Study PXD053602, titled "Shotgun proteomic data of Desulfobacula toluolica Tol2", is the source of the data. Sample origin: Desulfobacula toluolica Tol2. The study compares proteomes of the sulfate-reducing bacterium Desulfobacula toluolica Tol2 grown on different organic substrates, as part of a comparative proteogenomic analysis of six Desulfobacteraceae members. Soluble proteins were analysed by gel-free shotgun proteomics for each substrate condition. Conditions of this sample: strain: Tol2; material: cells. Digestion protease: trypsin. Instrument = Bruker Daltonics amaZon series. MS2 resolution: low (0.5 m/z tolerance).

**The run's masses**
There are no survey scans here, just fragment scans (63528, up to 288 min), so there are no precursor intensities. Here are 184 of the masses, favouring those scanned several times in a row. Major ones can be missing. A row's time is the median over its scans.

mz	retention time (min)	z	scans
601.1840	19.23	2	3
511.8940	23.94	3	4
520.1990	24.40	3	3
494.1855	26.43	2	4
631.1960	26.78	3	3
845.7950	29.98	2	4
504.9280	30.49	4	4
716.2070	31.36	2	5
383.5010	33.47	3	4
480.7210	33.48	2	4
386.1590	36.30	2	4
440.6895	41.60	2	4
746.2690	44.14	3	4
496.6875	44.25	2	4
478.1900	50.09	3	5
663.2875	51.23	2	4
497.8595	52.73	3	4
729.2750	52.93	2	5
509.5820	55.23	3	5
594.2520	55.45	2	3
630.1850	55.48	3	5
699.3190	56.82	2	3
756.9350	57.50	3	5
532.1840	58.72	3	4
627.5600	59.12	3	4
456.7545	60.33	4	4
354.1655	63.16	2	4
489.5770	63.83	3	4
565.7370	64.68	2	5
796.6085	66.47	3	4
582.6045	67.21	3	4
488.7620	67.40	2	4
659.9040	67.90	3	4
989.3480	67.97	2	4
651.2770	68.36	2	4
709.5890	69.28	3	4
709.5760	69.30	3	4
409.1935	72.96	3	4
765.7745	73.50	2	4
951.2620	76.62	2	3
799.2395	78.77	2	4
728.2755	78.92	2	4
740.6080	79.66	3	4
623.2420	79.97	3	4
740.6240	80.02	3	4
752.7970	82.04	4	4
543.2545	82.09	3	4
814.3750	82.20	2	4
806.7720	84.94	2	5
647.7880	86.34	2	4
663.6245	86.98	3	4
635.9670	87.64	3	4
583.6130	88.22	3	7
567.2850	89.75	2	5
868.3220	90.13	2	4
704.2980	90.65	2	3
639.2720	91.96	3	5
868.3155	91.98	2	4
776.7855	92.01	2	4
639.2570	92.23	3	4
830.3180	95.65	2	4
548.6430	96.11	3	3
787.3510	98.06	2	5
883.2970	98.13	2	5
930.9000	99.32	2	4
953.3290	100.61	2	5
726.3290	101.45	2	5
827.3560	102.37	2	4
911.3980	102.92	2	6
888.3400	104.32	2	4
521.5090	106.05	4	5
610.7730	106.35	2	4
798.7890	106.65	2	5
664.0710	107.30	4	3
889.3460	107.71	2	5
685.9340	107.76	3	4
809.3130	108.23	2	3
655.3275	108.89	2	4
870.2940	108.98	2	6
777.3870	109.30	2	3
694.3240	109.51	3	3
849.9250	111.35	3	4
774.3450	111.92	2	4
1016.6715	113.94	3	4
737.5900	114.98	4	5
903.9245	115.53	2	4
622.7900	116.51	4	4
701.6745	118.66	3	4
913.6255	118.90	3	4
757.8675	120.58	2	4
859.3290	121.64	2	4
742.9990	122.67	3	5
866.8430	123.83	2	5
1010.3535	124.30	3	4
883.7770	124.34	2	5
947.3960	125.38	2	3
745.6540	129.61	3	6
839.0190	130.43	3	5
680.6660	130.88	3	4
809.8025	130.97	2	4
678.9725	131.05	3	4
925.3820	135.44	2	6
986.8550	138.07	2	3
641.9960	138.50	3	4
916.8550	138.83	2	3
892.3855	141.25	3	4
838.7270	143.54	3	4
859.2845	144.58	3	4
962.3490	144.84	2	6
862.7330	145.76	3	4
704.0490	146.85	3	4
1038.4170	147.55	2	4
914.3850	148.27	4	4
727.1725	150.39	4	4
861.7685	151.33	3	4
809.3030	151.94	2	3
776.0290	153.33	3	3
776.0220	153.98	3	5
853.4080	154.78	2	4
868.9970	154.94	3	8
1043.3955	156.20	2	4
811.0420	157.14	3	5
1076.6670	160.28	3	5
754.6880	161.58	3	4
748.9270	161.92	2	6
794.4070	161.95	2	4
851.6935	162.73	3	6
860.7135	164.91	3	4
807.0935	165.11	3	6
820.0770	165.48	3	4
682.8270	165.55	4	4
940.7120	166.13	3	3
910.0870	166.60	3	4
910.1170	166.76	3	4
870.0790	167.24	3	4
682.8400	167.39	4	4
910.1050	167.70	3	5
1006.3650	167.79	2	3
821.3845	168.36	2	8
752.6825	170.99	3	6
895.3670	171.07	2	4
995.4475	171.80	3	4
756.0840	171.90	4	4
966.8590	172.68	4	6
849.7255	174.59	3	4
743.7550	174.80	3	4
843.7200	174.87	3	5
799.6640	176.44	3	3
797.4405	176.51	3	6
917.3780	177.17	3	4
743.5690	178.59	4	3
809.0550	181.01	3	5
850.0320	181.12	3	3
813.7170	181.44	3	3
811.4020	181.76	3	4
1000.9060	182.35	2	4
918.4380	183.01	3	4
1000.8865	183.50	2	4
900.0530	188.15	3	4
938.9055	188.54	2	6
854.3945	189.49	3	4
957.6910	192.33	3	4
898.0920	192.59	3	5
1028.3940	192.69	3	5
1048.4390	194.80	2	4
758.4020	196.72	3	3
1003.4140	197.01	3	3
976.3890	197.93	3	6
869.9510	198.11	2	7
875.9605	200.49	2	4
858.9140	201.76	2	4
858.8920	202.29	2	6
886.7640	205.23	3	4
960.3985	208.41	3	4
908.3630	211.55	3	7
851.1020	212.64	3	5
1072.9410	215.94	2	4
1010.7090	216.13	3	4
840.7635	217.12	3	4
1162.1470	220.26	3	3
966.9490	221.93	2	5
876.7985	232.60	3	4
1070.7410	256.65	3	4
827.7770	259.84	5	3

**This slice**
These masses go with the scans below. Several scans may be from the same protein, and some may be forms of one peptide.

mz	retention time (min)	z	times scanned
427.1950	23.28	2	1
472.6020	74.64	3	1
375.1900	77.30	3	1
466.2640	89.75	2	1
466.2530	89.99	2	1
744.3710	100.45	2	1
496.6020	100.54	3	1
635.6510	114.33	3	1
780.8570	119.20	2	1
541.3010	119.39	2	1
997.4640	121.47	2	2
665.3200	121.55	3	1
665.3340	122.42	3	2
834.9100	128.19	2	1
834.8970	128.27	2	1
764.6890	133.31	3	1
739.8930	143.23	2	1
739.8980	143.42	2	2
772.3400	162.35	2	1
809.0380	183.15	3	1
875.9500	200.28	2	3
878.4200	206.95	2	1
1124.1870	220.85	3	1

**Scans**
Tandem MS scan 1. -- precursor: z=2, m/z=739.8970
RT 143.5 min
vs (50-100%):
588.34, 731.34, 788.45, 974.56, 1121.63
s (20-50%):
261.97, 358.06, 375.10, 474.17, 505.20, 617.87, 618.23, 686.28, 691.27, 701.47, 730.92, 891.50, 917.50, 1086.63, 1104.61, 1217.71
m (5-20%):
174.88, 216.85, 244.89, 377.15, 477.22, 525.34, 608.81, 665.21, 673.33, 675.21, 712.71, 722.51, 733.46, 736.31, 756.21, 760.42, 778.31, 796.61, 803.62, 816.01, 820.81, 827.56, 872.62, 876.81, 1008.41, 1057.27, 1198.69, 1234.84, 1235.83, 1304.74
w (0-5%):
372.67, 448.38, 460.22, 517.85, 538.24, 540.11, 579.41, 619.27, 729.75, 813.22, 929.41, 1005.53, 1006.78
Peak labels:
174.88	y1
261.97	y2
358.06	b3
375.10	y3
474.17	y4
477.22	a4
505.20	b4
588.34	y5
608.81	y11-H2O^2
617.87	y11^2
673.33	b6-H2O
691.27	b6
701.47	y6
730.92	parent-H2O^2
760.42	b7-H2O
778.31	b7
788.45	y7
891.50	b8
917.50	y8
974.56	y9
1005.53	b9
1086.63	b10-H2O
1104.61	b10
1121.63	y10
1217.71	b11
1234.84	y11
1304.74	b12
Match: MILFGESLNVISR
Confidence: 99%
Source protein: MetH: 5-methyltetrahydrofolate corrinoid/iron-sulfur protein methyltransferase (metH, K0NKT0)

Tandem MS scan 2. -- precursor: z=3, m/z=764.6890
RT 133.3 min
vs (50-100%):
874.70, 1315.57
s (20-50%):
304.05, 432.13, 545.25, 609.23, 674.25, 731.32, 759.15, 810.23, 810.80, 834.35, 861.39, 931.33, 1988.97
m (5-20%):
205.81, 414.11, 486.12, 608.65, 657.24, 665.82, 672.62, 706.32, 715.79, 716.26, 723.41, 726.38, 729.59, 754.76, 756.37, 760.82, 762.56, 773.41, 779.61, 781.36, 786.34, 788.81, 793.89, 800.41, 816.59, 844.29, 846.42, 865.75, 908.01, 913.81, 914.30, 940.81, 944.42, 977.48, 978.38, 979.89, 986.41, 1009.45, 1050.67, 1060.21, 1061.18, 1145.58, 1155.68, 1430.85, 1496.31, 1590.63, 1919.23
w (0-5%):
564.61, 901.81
Peak labels:
304.05	y2
414.11	y3-H2O
432.13	y3
486.12	b5
545.25	y4
609.23	b12^2
657.24	y5-NH3
674.25	y5
706.32	b7
716.26	b14^2
729.59	y13^2
731.32	y6
781.36	b15^2
793.89	y14^2
810.23	b16^2
834.35	b8
844.29	y7-H2O
874.70	b17^2
914.30	b9-NH3
931.33	b9
944.42	y17-H2O^2
977.48	y8
979.89	y18-H2O^2
1050.67	b20-H2O^2
1145.58	b11
1315.57	b13
1988.97	b19
Match: MPSAVGYQPTLAVDMGELQER
Confidence: 99%
Source protein: ATP synthase subunit beta (atpD, K0NN55)

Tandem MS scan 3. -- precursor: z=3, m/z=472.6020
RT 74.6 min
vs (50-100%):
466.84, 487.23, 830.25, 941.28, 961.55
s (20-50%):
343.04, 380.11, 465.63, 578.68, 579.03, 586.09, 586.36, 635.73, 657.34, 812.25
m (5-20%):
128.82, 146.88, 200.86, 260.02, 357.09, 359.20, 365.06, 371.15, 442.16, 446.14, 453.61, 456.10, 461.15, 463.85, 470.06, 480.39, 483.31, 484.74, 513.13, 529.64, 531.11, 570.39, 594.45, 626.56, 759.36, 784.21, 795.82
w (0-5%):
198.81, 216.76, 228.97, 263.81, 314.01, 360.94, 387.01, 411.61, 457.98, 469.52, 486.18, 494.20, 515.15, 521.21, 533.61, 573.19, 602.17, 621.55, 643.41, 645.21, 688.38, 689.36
Peak labels:
146.88	y1
228.97	b2
260.02	y2
357.09	b3
359.20	y3
380.11	b7^2
456.10	b9-H2O^2
465.63	b9^2
466.84	parent-H2O^3
487.23	y4
529.64	b10^2
573.19	b5
579.03	b11^2
586.36	y5
594.45	y11^2
635.73	b12^2
657.34	y6
688.38	b6
759.36	b7
812.25	b8-H2O
830.25	b8
Match: DLKDTDAAVQVLK
Confidence: 99%
Source protein: Conserved uncharacterized protein (TOL2_C21810, K0NNK0)

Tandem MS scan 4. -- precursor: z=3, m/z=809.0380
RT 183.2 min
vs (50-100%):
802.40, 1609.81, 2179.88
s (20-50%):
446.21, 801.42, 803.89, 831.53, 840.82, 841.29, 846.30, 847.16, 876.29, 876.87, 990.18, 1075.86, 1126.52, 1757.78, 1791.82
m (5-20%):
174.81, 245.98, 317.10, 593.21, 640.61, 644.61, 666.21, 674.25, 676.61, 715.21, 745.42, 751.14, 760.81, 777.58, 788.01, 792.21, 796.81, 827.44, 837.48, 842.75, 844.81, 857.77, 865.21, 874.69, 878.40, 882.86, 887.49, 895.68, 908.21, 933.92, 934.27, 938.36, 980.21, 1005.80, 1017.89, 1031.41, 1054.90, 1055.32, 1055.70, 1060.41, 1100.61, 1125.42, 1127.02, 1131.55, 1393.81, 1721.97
Peak labels:
245.98	y2
317.10	y3
446.21	y4
640.61	b11^2
674.25	y6
745.42	y7
792.21	b7
841.29	b15^2
874.69	y16^2
876.87	b16^2
933.92	b17^2
990.18	b18^2
1054.90	b19^2
1609.81	b14
2179.88	b20
Match: IGTFQMNQDMIAQMAADIEAAR
Confidence: 90%
Source protein: AcdA5: acyl-CoA dehydrogenase (acdA5, K0NPC2)

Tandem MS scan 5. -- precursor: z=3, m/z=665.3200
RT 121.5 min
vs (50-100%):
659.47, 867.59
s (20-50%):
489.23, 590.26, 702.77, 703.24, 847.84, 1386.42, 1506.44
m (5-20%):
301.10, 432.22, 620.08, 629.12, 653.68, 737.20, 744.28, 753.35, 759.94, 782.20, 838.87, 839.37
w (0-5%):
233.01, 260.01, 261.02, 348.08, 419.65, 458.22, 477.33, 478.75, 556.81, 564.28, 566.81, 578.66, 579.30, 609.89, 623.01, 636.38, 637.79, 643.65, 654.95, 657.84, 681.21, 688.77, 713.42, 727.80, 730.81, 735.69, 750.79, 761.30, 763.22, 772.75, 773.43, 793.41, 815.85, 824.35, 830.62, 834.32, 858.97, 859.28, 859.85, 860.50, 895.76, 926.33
Peak labels:
261.02	b2
301.10	y3
348.08	b3
432.22	y4
458.22	b4-H2O
489.23	y5
590.26	y6
629.12	b11^2 or y12-H2O^2
637.79	y12^2
659.47	parent-H2O^3
702.77	b12^2 or y13-NH3^2
737.20	y7
744.28	b13-H2O^2
753.35	b13^2
759.94	y14^2
782.20	b14^2
824.35	y15^2
838.87	b15-NH3^2 or b15-H2O^2
839.37	b7-H2O
847.84	b15^2
867.59	y16^2
Match: FLSQPFHVAETFTGMPGK
Confidence: 99%
Source protein: ATP synthase subunit beta (atpD, K0NN55)

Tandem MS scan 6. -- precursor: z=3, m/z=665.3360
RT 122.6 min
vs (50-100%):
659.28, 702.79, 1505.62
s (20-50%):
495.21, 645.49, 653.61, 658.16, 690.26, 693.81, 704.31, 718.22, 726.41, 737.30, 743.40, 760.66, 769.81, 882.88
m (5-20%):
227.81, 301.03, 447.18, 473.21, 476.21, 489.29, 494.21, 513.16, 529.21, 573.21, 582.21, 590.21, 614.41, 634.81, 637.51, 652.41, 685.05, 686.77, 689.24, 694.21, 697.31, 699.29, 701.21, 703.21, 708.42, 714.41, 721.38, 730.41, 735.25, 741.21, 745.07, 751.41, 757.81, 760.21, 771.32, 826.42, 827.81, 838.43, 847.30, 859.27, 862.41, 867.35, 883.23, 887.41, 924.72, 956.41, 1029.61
The same precursor as scan 5. The peaks in common include scan 5's y3, y5, y6, y7, y14^2 and y16^2.
Peak labels:
301.03	y3
476.21	b4
489.29	y5
590.21	y6
659.28	parent-H2O^3
693.81	b12-H2O^2
702.79	b12^2
737.30	y7
760.21	y14^2
838.43	y8
847.30	b15^2
867.35	y16^2
924.72	b17^2
956.41	b8
1505.62	b13
Match: FLSQPFHVAETFTGMPGK
Confidence: 99%
Source protein: ATP synthase subunit beta (atpD, K0NN55)

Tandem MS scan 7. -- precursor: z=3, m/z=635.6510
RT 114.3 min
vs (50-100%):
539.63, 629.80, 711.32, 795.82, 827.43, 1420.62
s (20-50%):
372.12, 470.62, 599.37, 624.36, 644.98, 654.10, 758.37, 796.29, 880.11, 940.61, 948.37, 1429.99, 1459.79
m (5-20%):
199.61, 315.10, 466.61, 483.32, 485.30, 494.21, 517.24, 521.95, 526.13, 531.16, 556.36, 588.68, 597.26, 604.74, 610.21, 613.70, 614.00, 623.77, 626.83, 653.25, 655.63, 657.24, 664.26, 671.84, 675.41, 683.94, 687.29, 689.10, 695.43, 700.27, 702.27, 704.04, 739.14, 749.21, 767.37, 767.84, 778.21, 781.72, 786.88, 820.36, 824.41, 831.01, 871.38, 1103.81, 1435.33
Peak labels:
315.10	y3
372.12	y4
470.62	y9^2
483.32	b8^2
485.30	y5
539.63	b9^2
556.36	b5
597.26	b10^2
599.37	y6
610.21	y11^2
629.80	parent-H2O^3
644.98	b11-H2O^2
654.10	b11^2
675.41	y12^2
687.29	b6
704.04	y13^2
711.32	b12^2
758.37	b13-H2O^2
767.37	b13^2
786.88	b14-H2O^2
795.82	b14^2
827.43	y8
880.11	b16^2
940.61	y9
1103.81	y10
1420.62	b12
Match: QKELGMDYIDINLGPAK
Confidence: 99%
Source protein: MetH: 5-methyltetrahydrofolate corrinoid/iron-sulfur protein methyltransferase (metH, K0NKT0)

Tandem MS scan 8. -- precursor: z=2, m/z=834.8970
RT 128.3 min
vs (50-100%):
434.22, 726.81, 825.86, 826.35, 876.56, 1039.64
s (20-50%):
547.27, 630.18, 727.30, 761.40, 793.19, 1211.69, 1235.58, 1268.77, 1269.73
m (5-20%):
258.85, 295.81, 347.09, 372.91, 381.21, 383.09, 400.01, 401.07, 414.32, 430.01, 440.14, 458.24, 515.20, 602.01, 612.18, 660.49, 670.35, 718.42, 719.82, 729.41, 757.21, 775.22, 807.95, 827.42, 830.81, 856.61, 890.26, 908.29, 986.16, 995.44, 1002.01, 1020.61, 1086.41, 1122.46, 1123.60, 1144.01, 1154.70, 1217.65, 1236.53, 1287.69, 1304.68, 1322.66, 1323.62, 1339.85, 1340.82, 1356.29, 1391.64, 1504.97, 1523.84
Peak labels:
347.09	y3
383.09	b4-H2O
401.07	b4
434.22	y4
440.14	b5-H2O
458.24	b5
515.20	b6
547.27	y5
612.18	b7-H2O
630.18	b7
660.49	y6
670.35	y13^2
726.81	y14^2
761.40	y7
775.22	b8-H2O
793.19	b8
826.35	parent-H2O^2
876.56	y8
890.26	b9-H2O
908.29	b9
1039.64	y9
1122.46	b11
1123.60	b11 iso1
1154.70	y10
1211.69	y11
1217.65	b12-H2O
1235.58	b12
1236.53	b12 iso1
1268.77	y12
1269.73	y12 iso1
1304.68	b13-H2O
1339.85	y13
1340.82	y13 iso1
1391.64	b14-H2O
Match: TDLAGGDYDTLISSIK
Confidence: 99%
Source protein: Beta-lactamase domain protein (TOL2_C33650, K0NRF9)

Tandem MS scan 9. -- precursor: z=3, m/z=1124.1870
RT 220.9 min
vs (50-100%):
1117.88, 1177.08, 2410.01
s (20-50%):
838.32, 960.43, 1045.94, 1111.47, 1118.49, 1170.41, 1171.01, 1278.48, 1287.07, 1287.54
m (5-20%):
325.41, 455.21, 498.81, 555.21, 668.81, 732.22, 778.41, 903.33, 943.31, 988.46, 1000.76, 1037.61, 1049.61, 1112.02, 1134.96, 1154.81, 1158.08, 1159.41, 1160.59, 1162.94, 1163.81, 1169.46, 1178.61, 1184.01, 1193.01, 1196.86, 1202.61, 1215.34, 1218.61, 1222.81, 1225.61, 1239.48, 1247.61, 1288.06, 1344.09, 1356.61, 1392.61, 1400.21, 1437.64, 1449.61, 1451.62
Peak labels:
555.21	y9^2
732.22	y13^2
838.32	y15^2
903.33	y16^2
943.31	b8-NH3
960.43	b8
988.46	y18^2
1045.94	y19^2 or b19^2
1111.47	y20^2
1117.88	parent-H2O^3
1177.08	y21^2
1222.81	y10
1278.48	y23-NH3^2 or y23-H2O^2
1287.07	y23^2
1344.09	y24^2
1400.21	y25^2
1437.64	b26^2
1451.62	b13
2410.01	y22
Match: QDIVDLIYGMMDGNEPDIAGLDKELQDYAK with an M+1 precursor
Confidence: 95%
Source protein: MetH: 5-methyltetrahydrofolate corrinoid/iron-sulfur protein methyltransferase (metH, K0NKT0)

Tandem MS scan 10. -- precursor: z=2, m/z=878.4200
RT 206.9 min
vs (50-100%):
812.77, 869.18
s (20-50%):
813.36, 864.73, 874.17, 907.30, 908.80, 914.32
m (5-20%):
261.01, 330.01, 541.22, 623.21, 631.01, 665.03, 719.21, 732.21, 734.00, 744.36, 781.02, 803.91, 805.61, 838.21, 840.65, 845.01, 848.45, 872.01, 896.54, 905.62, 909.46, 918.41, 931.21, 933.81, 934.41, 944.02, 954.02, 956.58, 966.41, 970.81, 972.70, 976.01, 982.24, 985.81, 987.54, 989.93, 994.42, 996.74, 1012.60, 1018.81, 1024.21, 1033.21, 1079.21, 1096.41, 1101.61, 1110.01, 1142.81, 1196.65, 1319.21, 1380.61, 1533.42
Peak labels:
261.01	y2
869.18	parent-H2O^2
907.30	b8
966.41	a9
994.42	b9
1012.60	y8
1196.65	b11
Match: VIMGETLYSDSWLEI
Confidence: 90%
Source protein: MetH: 5-methyltetrahydrofolate corrinoid/iron-sulfur protein methyltransferase (metH, K0NKT0)

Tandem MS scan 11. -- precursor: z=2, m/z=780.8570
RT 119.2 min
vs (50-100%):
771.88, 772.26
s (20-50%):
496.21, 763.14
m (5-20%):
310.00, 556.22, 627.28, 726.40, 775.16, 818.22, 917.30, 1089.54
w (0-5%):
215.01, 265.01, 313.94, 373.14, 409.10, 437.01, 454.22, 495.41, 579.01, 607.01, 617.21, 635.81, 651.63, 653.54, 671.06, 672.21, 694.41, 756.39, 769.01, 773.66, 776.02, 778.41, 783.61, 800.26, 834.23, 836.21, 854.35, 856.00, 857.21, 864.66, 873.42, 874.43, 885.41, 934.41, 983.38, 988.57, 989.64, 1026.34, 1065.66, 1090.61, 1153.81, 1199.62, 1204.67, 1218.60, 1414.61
Peak labels:
310.00	y2
409.10	y3
454.22	b4-H2O
496.21	y4
556.22	b5-NH3
627.28	y5
726.40	y6
771.88	parent-H2O^2
818.22	b7-NH3
873.42	y7
917.30	b8-NH3
934.41	b8
988.57	y8
989.64	y8 iso1
1089.54	y9
1090.61	y9 iso1
1204.67	y10
Match: QLDDTDFVMSVYK
Confidence: 99%
Source protein: Conserved uncharacterized protein (TOL2_C21810, K0NNK0)

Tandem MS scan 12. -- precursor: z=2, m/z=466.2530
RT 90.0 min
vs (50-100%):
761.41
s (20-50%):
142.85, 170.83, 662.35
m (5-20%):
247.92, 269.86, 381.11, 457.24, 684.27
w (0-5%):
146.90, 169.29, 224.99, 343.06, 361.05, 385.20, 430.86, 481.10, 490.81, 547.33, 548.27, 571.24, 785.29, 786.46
Peak labels:
142.85	a2
146.90	y1
170.83	b2
247.92	y2
269.86	b3
381.11	y6^2
385.20	b4
457.24	parent-H2O^2
547.33	y4
571.24	b5
662.35	y5
684.27	b6
761.41	y6
785.29	b7
Match: AVVDWLTK
Confidence: 99%
Source protein: DsrD: sulfite reductase, dissimilatory-type, delta subunit (dsrD, K0NIB9)

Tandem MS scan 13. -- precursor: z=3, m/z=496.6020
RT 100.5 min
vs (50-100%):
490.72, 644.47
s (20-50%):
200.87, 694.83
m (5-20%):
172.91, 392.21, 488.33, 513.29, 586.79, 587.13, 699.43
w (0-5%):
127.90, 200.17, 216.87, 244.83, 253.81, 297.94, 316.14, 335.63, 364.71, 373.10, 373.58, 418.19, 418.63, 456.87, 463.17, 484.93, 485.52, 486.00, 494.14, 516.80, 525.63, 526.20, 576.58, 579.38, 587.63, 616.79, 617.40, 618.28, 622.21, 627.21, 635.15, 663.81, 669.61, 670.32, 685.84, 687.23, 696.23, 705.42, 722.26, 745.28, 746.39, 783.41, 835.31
Peak labels:
172.91	a2
200.87	b2
392.21	y7^2
456.87	y8^2
463.17	b4
490.72	parent-H2O^3
513.29	y9^2
587.13	y10^2
644.47	y11^2
685.84	y12-H2O^2
694.83	y12^2
Match: VTDFLELSDHIAK
Confidence: 99%
Source protein: Conserved uncharacterized protein (TOL2_C21810, K0NNK0)

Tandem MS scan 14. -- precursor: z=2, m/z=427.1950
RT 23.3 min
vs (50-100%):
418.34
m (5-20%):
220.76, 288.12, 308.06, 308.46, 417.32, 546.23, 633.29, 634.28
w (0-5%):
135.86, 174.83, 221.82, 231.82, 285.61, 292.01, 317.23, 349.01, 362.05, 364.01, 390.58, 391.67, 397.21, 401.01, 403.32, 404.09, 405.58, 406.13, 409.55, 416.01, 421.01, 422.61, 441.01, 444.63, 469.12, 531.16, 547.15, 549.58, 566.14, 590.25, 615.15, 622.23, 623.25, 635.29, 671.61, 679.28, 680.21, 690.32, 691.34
Peak labels:
220.76	b2
288.12	y2
308.06	b3
417.32	y3
418.34	parent-H2O^2
546.23	y4
633.29	y5
690.32	y6
Match: YGSEELR
Confidence: 99%
Source protein: AcdA5: acyl-CoA dehydrogenase (acdA5, K0NPC2)

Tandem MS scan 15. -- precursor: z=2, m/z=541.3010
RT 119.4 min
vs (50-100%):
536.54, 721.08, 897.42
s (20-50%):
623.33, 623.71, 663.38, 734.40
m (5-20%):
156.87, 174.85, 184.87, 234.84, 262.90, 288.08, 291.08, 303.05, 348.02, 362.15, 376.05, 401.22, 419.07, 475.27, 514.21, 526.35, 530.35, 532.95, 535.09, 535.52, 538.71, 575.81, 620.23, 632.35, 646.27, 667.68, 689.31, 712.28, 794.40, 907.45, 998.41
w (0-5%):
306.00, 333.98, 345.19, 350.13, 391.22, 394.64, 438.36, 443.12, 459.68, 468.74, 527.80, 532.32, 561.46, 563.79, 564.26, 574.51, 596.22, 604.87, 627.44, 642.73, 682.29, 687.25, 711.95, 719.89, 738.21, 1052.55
Peak labels:
156.87	a2 or y1-H2O
174.85	y1
184.87	b2
288.08	y2
348.02	b3
391.22	a4
401.22	y3
419.07	b4
532.32	parent-H2O^2
646.27	y5-NH3
663.38	y5
734.40	y6
794.40	b7
897.42	y7
907.45	b8
Match: ALYADFILR
Confidence: 99%
Source protein: Conserved uncharacterized protein (TOL2_C21810, K0NNK0)

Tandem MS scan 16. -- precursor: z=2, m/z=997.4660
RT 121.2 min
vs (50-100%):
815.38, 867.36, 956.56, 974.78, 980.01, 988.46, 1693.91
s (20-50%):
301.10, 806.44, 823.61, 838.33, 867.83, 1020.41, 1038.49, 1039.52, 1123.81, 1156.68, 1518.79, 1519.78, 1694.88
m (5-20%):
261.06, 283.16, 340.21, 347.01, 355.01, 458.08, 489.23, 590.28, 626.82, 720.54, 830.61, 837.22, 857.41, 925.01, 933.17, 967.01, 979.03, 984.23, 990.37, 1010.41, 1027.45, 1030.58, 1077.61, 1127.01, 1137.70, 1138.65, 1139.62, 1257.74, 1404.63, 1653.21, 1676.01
Same neutral mass as scan 5, at another charge and at about the same time. Shared peaks include scan 5's b2, y3, y5, y6 and y16^2.
Peak labels:
261.06	b2
283.16	y3-H2O
301.10	y3
458.08	b4-H2O
489.23	y5
590.28	y6
720.54	b6
838.33	y8
857.41	b7
867.36	y16^2
956.56	b8
988.46	parent-H2O^2
1010.41	b9-NH3
1020.41	y10-H2O
1027.45	b9
1038.49	y10
1137.70	y11
1139.62	b10-NH3
1156.68	b10
1257.74	b11
1404.63	b12
1518.79	y14
1519.78	y14 iso1
1693.91	b15
1694.88	b15 iso1
Match: FLSQPFHVAETFTGMPGK
Confidence: 99%
Source protein: ATP synthase subunit beta (atpD, K0NN55)

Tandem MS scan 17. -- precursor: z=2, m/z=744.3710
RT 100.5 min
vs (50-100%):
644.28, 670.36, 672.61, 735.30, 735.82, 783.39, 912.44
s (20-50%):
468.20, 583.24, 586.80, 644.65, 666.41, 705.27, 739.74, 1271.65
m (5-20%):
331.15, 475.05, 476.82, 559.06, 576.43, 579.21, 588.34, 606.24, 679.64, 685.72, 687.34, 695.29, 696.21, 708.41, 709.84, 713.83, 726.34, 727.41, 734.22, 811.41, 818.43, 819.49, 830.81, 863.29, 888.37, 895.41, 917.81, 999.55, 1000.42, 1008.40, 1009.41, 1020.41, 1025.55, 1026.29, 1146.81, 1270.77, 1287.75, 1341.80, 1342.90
Peak labels:
331.15	y3
468.20	y4
579.21	b10^2
583.24	y5
586.80	y10^2
644.28	y11^2
670.36	y6
687.34	b6-H2O
705.27	b6
735.82	parent-H2O^2
783.39	y7
818.43	b7
819.49	b7 iso1
895.41	y8-NH3
912.44	y8
1020.41	b9
1025.55	y9
1287.75	y11
Match: VTDFLELSDHIAK
Confidence: 99%
Source protein: Conserved uncharacterized protein (TOL2_C21810, K0NNK0)

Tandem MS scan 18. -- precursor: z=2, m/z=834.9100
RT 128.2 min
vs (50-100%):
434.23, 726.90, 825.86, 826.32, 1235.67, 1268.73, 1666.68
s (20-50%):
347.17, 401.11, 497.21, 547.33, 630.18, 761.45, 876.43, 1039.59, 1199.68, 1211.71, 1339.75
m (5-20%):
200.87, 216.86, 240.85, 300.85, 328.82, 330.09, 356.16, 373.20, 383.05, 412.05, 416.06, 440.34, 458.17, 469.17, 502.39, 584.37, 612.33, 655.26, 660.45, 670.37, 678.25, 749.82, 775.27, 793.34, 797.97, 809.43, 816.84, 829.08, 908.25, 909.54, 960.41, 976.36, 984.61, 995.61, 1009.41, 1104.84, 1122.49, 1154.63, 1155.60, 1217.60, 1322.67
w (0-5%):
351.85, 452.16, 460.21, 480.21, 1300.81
Same precursor as scan 8 and at about the same time. Recurring here: that scan's y8, y9, y10, y11, y12, y13, y13^2 and y14^2.
Peak labels:
330.09	b3
347.17	y3
373.20	a4
383.05	b4-H2O
401.11	b4
434.23	y4
440.34	b5-H2O
458.17	b5
497.21	b6-H2O
547.33	y5
612.33	b7-H2O
630.18	b7
660.45	y6
670.37	y13^2
726.90	y14^2
761.45	y7
775.27	b8-H2O
793.34	b8
825.86	parent-H2O^2
876.43	y8
908.25	b9
1009.41	b10
1039.59	y9
1122.49	b11
1154.63	y10
1155.60	y10 iso1
1211.71	y11
1217.60	b12-H2O
1235.67	b12
1268.73	y12
1322.67	b13 or y13-NH3
1339.75	y13
Match: TDLAGGDYDTLISSIK
Confidence: 99%
Source protein: Beta-lactamase domain protein (TOL2_C33650, K0NRF9)

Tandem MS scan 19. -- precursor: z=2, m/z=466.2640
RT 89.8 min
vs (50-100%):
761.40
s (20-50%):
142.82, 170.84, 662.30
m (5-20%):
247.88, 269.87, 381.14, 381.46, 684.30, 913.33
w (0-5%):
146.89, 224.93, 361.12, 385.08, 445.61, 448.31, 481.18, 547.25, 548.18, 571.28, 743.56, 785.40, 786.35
The same precursor as scan 12 and at about the same time. The peaks in common include scan 12's b6, b7, y1, y2, y4, y5, y6 and y6^2.
Peak labels:
142.82	a2
146.89	y1
170.84	b2
247.88	y2
269.87	b3
361.12	y3
381.46	y6^2
385.08	b4
547.25	y4
571.28	b5
662.30	y5
684.30	b6
761.40	y6
785.40	b7
Match: AVVDWLTK
Confidence: 99%
Source protein: DsrD: sulfite reductase, dissimilatory-type, delta subunit (dsrD, K0NIB9)

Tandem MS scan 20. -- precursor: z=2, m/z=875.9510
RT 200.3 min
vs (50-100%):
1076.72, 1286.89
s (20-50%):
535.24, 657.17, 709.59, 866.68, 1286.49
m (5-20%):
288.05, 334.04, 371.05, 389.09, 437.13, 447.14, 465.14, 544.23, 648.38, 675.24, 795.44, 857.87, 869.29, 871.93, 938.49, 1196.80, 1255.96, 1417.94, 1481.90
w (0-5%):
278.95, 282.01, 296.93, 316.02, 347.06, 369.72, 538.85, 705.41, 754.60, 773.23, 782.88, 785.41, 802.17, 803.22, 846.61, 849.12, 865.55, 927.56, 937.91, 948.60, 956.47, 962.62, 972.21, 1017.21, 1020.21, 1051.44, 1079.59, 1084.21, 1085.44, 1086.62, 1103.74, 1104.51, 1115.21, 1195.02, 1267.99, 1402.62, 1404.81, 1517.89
Peak labels:
316.02	b3-H2O
334.04	b3
347.06	y3
437.13	a4
447.14	b4-H2O
465.14	b4
535.24	y5
538.85	y10^2
544.23	b5-H2O
648.38	y6
657.17	b6-H2O
675.24	b6
709.59	y13^2
795.44	y7
938.49	b9-H2O
956.47	b9
1076.72	y10
1085.44	b10-H2O
1086.62	b10-H2O iso1
1103.74	b10
1286.89	y12
1417.94	y13
Match: EGFMPLPIAFISTLSK
Confidence: 99%
Source protein: FMN-binding protein (TOL2_C12330, K0NED2)

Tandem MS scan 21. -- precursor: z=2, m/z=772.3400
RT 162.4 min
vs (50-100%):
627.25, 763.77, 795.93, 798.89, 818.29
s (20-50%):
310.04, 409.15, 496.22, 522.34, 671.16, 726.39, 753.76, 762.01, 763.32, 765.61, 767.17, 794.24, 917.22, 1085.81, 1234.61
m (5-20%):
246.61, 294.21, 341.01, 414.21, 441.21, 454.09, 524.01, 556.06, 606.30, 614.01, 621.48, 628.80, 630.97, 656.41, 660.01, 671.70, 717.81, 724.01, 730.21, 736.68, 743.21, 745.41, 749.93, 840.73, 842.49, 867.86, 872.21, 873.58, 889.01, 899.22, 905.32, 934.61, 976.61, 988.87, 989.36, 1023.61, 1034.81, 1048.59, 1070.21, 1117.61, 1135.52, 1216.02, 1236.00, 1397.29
Against scan 11, the neutral mass is about 17.03 Da lighter. Shared peaks include scan 11's y2, y3, y4, y5 and y6. Shifted by that mass: that scan's b8 to 917.22.
Peak labels:
310.04	y2
409.15	y3
496.22	y4
556.06	b5
627.25	y5
671.16	b6
726.39	y6
763.77	parent-H2O^2
818.29	b7
899.22	b8-H2O
917.22	b8
1135.52	b10
1234.61	b11
Match: (pyro)-QLDDTDFVMSVYK
Confidence: 99%
Source protein: Conserved uncharacterized protein (TOL2_C21810, K0NNK0)

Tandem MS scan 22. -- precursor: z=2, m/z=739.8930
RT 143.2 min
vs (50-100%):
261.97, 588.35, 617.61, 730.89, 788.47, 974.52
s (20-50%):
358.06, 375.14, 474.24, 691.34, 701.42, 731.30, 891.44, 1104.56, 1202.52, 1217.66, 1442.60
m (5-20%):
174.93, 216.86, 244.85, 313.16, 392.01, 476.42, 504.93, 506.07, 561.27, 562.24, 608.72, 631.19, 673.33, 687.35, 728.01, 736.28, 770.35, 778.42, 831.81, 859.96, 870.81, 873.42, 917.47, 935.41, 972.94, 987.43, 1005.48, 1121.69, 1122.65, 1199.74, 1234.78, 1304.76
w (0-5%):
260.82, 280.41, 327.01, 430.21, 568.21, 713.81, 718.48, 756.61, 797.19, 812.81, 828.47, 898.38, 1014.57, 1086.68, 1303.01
The same precursor as scan 1 and at about the same time. The peaks in common include scan 1's y5, y6, y7, y8, y9, y10, y11 and y11^2.
Peak labels:
261.97	y2
358.06	b3
375.14	y3
474.24	y4
561.27	y10^2
562.24	b5
588.35	y5
617.61	y11^2
673.33	b6-H2O
691.34	b6
701.42	y6
730.89	parent-H2O^2
770.35	y7-H2O
778.42	b7
788.47	y7
873.42	b8-H2O
891.44	b8
917.47	y8
974.52	y9
987.43	b9-H2O
1005.48	b9
1086.68	b10-H2O
1104.56	b10
1121.69	y10
1199.74	b11-H2O
1217.66	b11
1234.78	y11
1304.76	b12
Match: MILFGESLNVISR
Confidence: 99%
Source protein: MetH: 5-methyltetrahydrofolate corrinoid/iron-sulfur protein methyltransferase (metH, K0NKT0)

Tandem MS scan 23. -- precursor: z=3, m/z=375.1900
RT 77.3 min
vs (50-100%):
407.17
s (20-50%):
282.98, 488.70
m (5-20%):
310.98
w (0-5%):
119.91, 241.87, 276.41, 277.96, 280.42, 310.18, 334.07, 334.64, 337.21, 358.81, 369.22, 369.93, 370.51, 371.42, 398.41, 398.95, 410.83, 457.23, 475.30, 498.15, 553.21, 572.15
Peak labels:
282.98	a2
310.18	y2
310.98	b2
334.07	b5^2
369.22	parent-H2O^3
407.17	y6^2
457.23	y3
488.70	y7^2
Match: FYIKDFYK
Confidence: 90%
Source protein: DsrD: sulfite reductase, dissimilatory-type, delta subunit (dsrD, K0NIB9)

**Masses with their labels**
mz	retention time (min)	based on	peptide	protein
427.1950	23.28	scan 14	YGSEELR	acdA5
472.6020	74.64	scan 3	DLKDTDAAVQVLK	Conserved uncharacterized protein (K0NNK0)
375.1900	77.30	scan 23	FYIKDFYK	dsrD
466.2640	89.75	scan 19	AVVDWLTK	dsrD
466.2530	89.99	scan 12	AVVDWLTK	dsrD
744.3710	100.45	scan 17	VTDFLELSDHIAK	Conserved uncharacterized protein (K0NNK0)
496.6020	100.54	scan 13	VTDFLELSDHIAK	Conserved uncharacterized protein (K0NNK0)
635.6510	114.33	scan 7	QKELGMDYIDINLGPAK	metH
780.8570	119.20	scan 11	QLDDTDFVMSVYK	Conserved uncharacterized protein (K0NNK0)
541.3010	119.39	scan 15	ALYADFILR	Conserved uncharacterized protein (K0NNK0)
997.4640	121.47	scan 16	FLSQPFHVAETFTGMPGK	atpD
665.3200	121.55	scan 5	FLSQPFHVAETFTGMPGK	atpD
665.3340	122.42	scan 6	FLSQPFHVAETFTGMPGK	atpD
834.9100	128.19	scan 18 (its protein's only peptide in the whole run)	TDLAGGDYDTLISSIK	Beta-lactamase domain protein (K0NRF9) (rests on one peptide)
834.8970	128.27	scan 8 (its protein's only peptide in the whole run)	TDLAGGDYDTLISSIK	Beta-lactamase domain protein (K0NRF9) (rests on one peptide)
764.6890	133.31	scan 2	MPSAVGYQPTLAVDMGELQER	atpD
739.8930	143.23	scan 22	MILFGESLNVISR	metH
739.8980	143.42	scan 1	MILFGESLNVISR	metH
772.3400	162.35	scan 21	(pyro)-QLDDTDFVMSVYK	Conserved uncharacterized protein (K0NNK0)
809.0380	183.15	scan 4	IGTFQMNQDMIAQMAADIEAAR	acdA5
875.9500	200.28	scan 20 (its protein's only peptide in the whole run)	EGFMPLPIAFISTLSK	FMN-binding protein (K0NED2) (rests on one peptide)
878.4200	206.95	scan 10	VIMGETLYSDSWLEI	metH
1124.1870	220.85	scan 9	QDIVDLIYGMMDGNEPDIAGLDKELQDYAK with an M+1 precursor	metH

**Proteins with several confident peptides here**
- Scans 1, 7, 9, 10 and 22: 4 peptides of MetH: 5-methyltetrahydrofolate corrinoid/iron-sulfur protein methyltransferase (metH, K0NKT0). These scans cover residues 1-13, 39-55, 254-283 and 287-301 of its 301 residues.
- Scans 2, 5, 6 and 16: 2 peptides of ATP synthase subunit beta (atpD, K0NN55). These scans cover residues 270-290 and 408-425 of its 468 residues.
- Scans 3, 11, 13, 15, 17 and 21: 4 peptides of Conserved uncharacterized protein (TOL2_C21810, K0NNK0). These scans cover residues 118-130, 233-245, 301-313 and 358-366 of its 639 residues.
- Scans 4 and 14: 2 peptides of AcdA5: acyl-CoA dehydrogenase (acdA5, K0NPC2). These scans cover residues 102-108 and 276-297 of its 387 residues.
- Scans 12, 19 and 23: 2 peptides of DsrD: sulfite reductase, dissimilatory-type, delta subunit (dsrD, K0NIB9). These scans cover residues 14-21 and 29-36 of its 85 residues.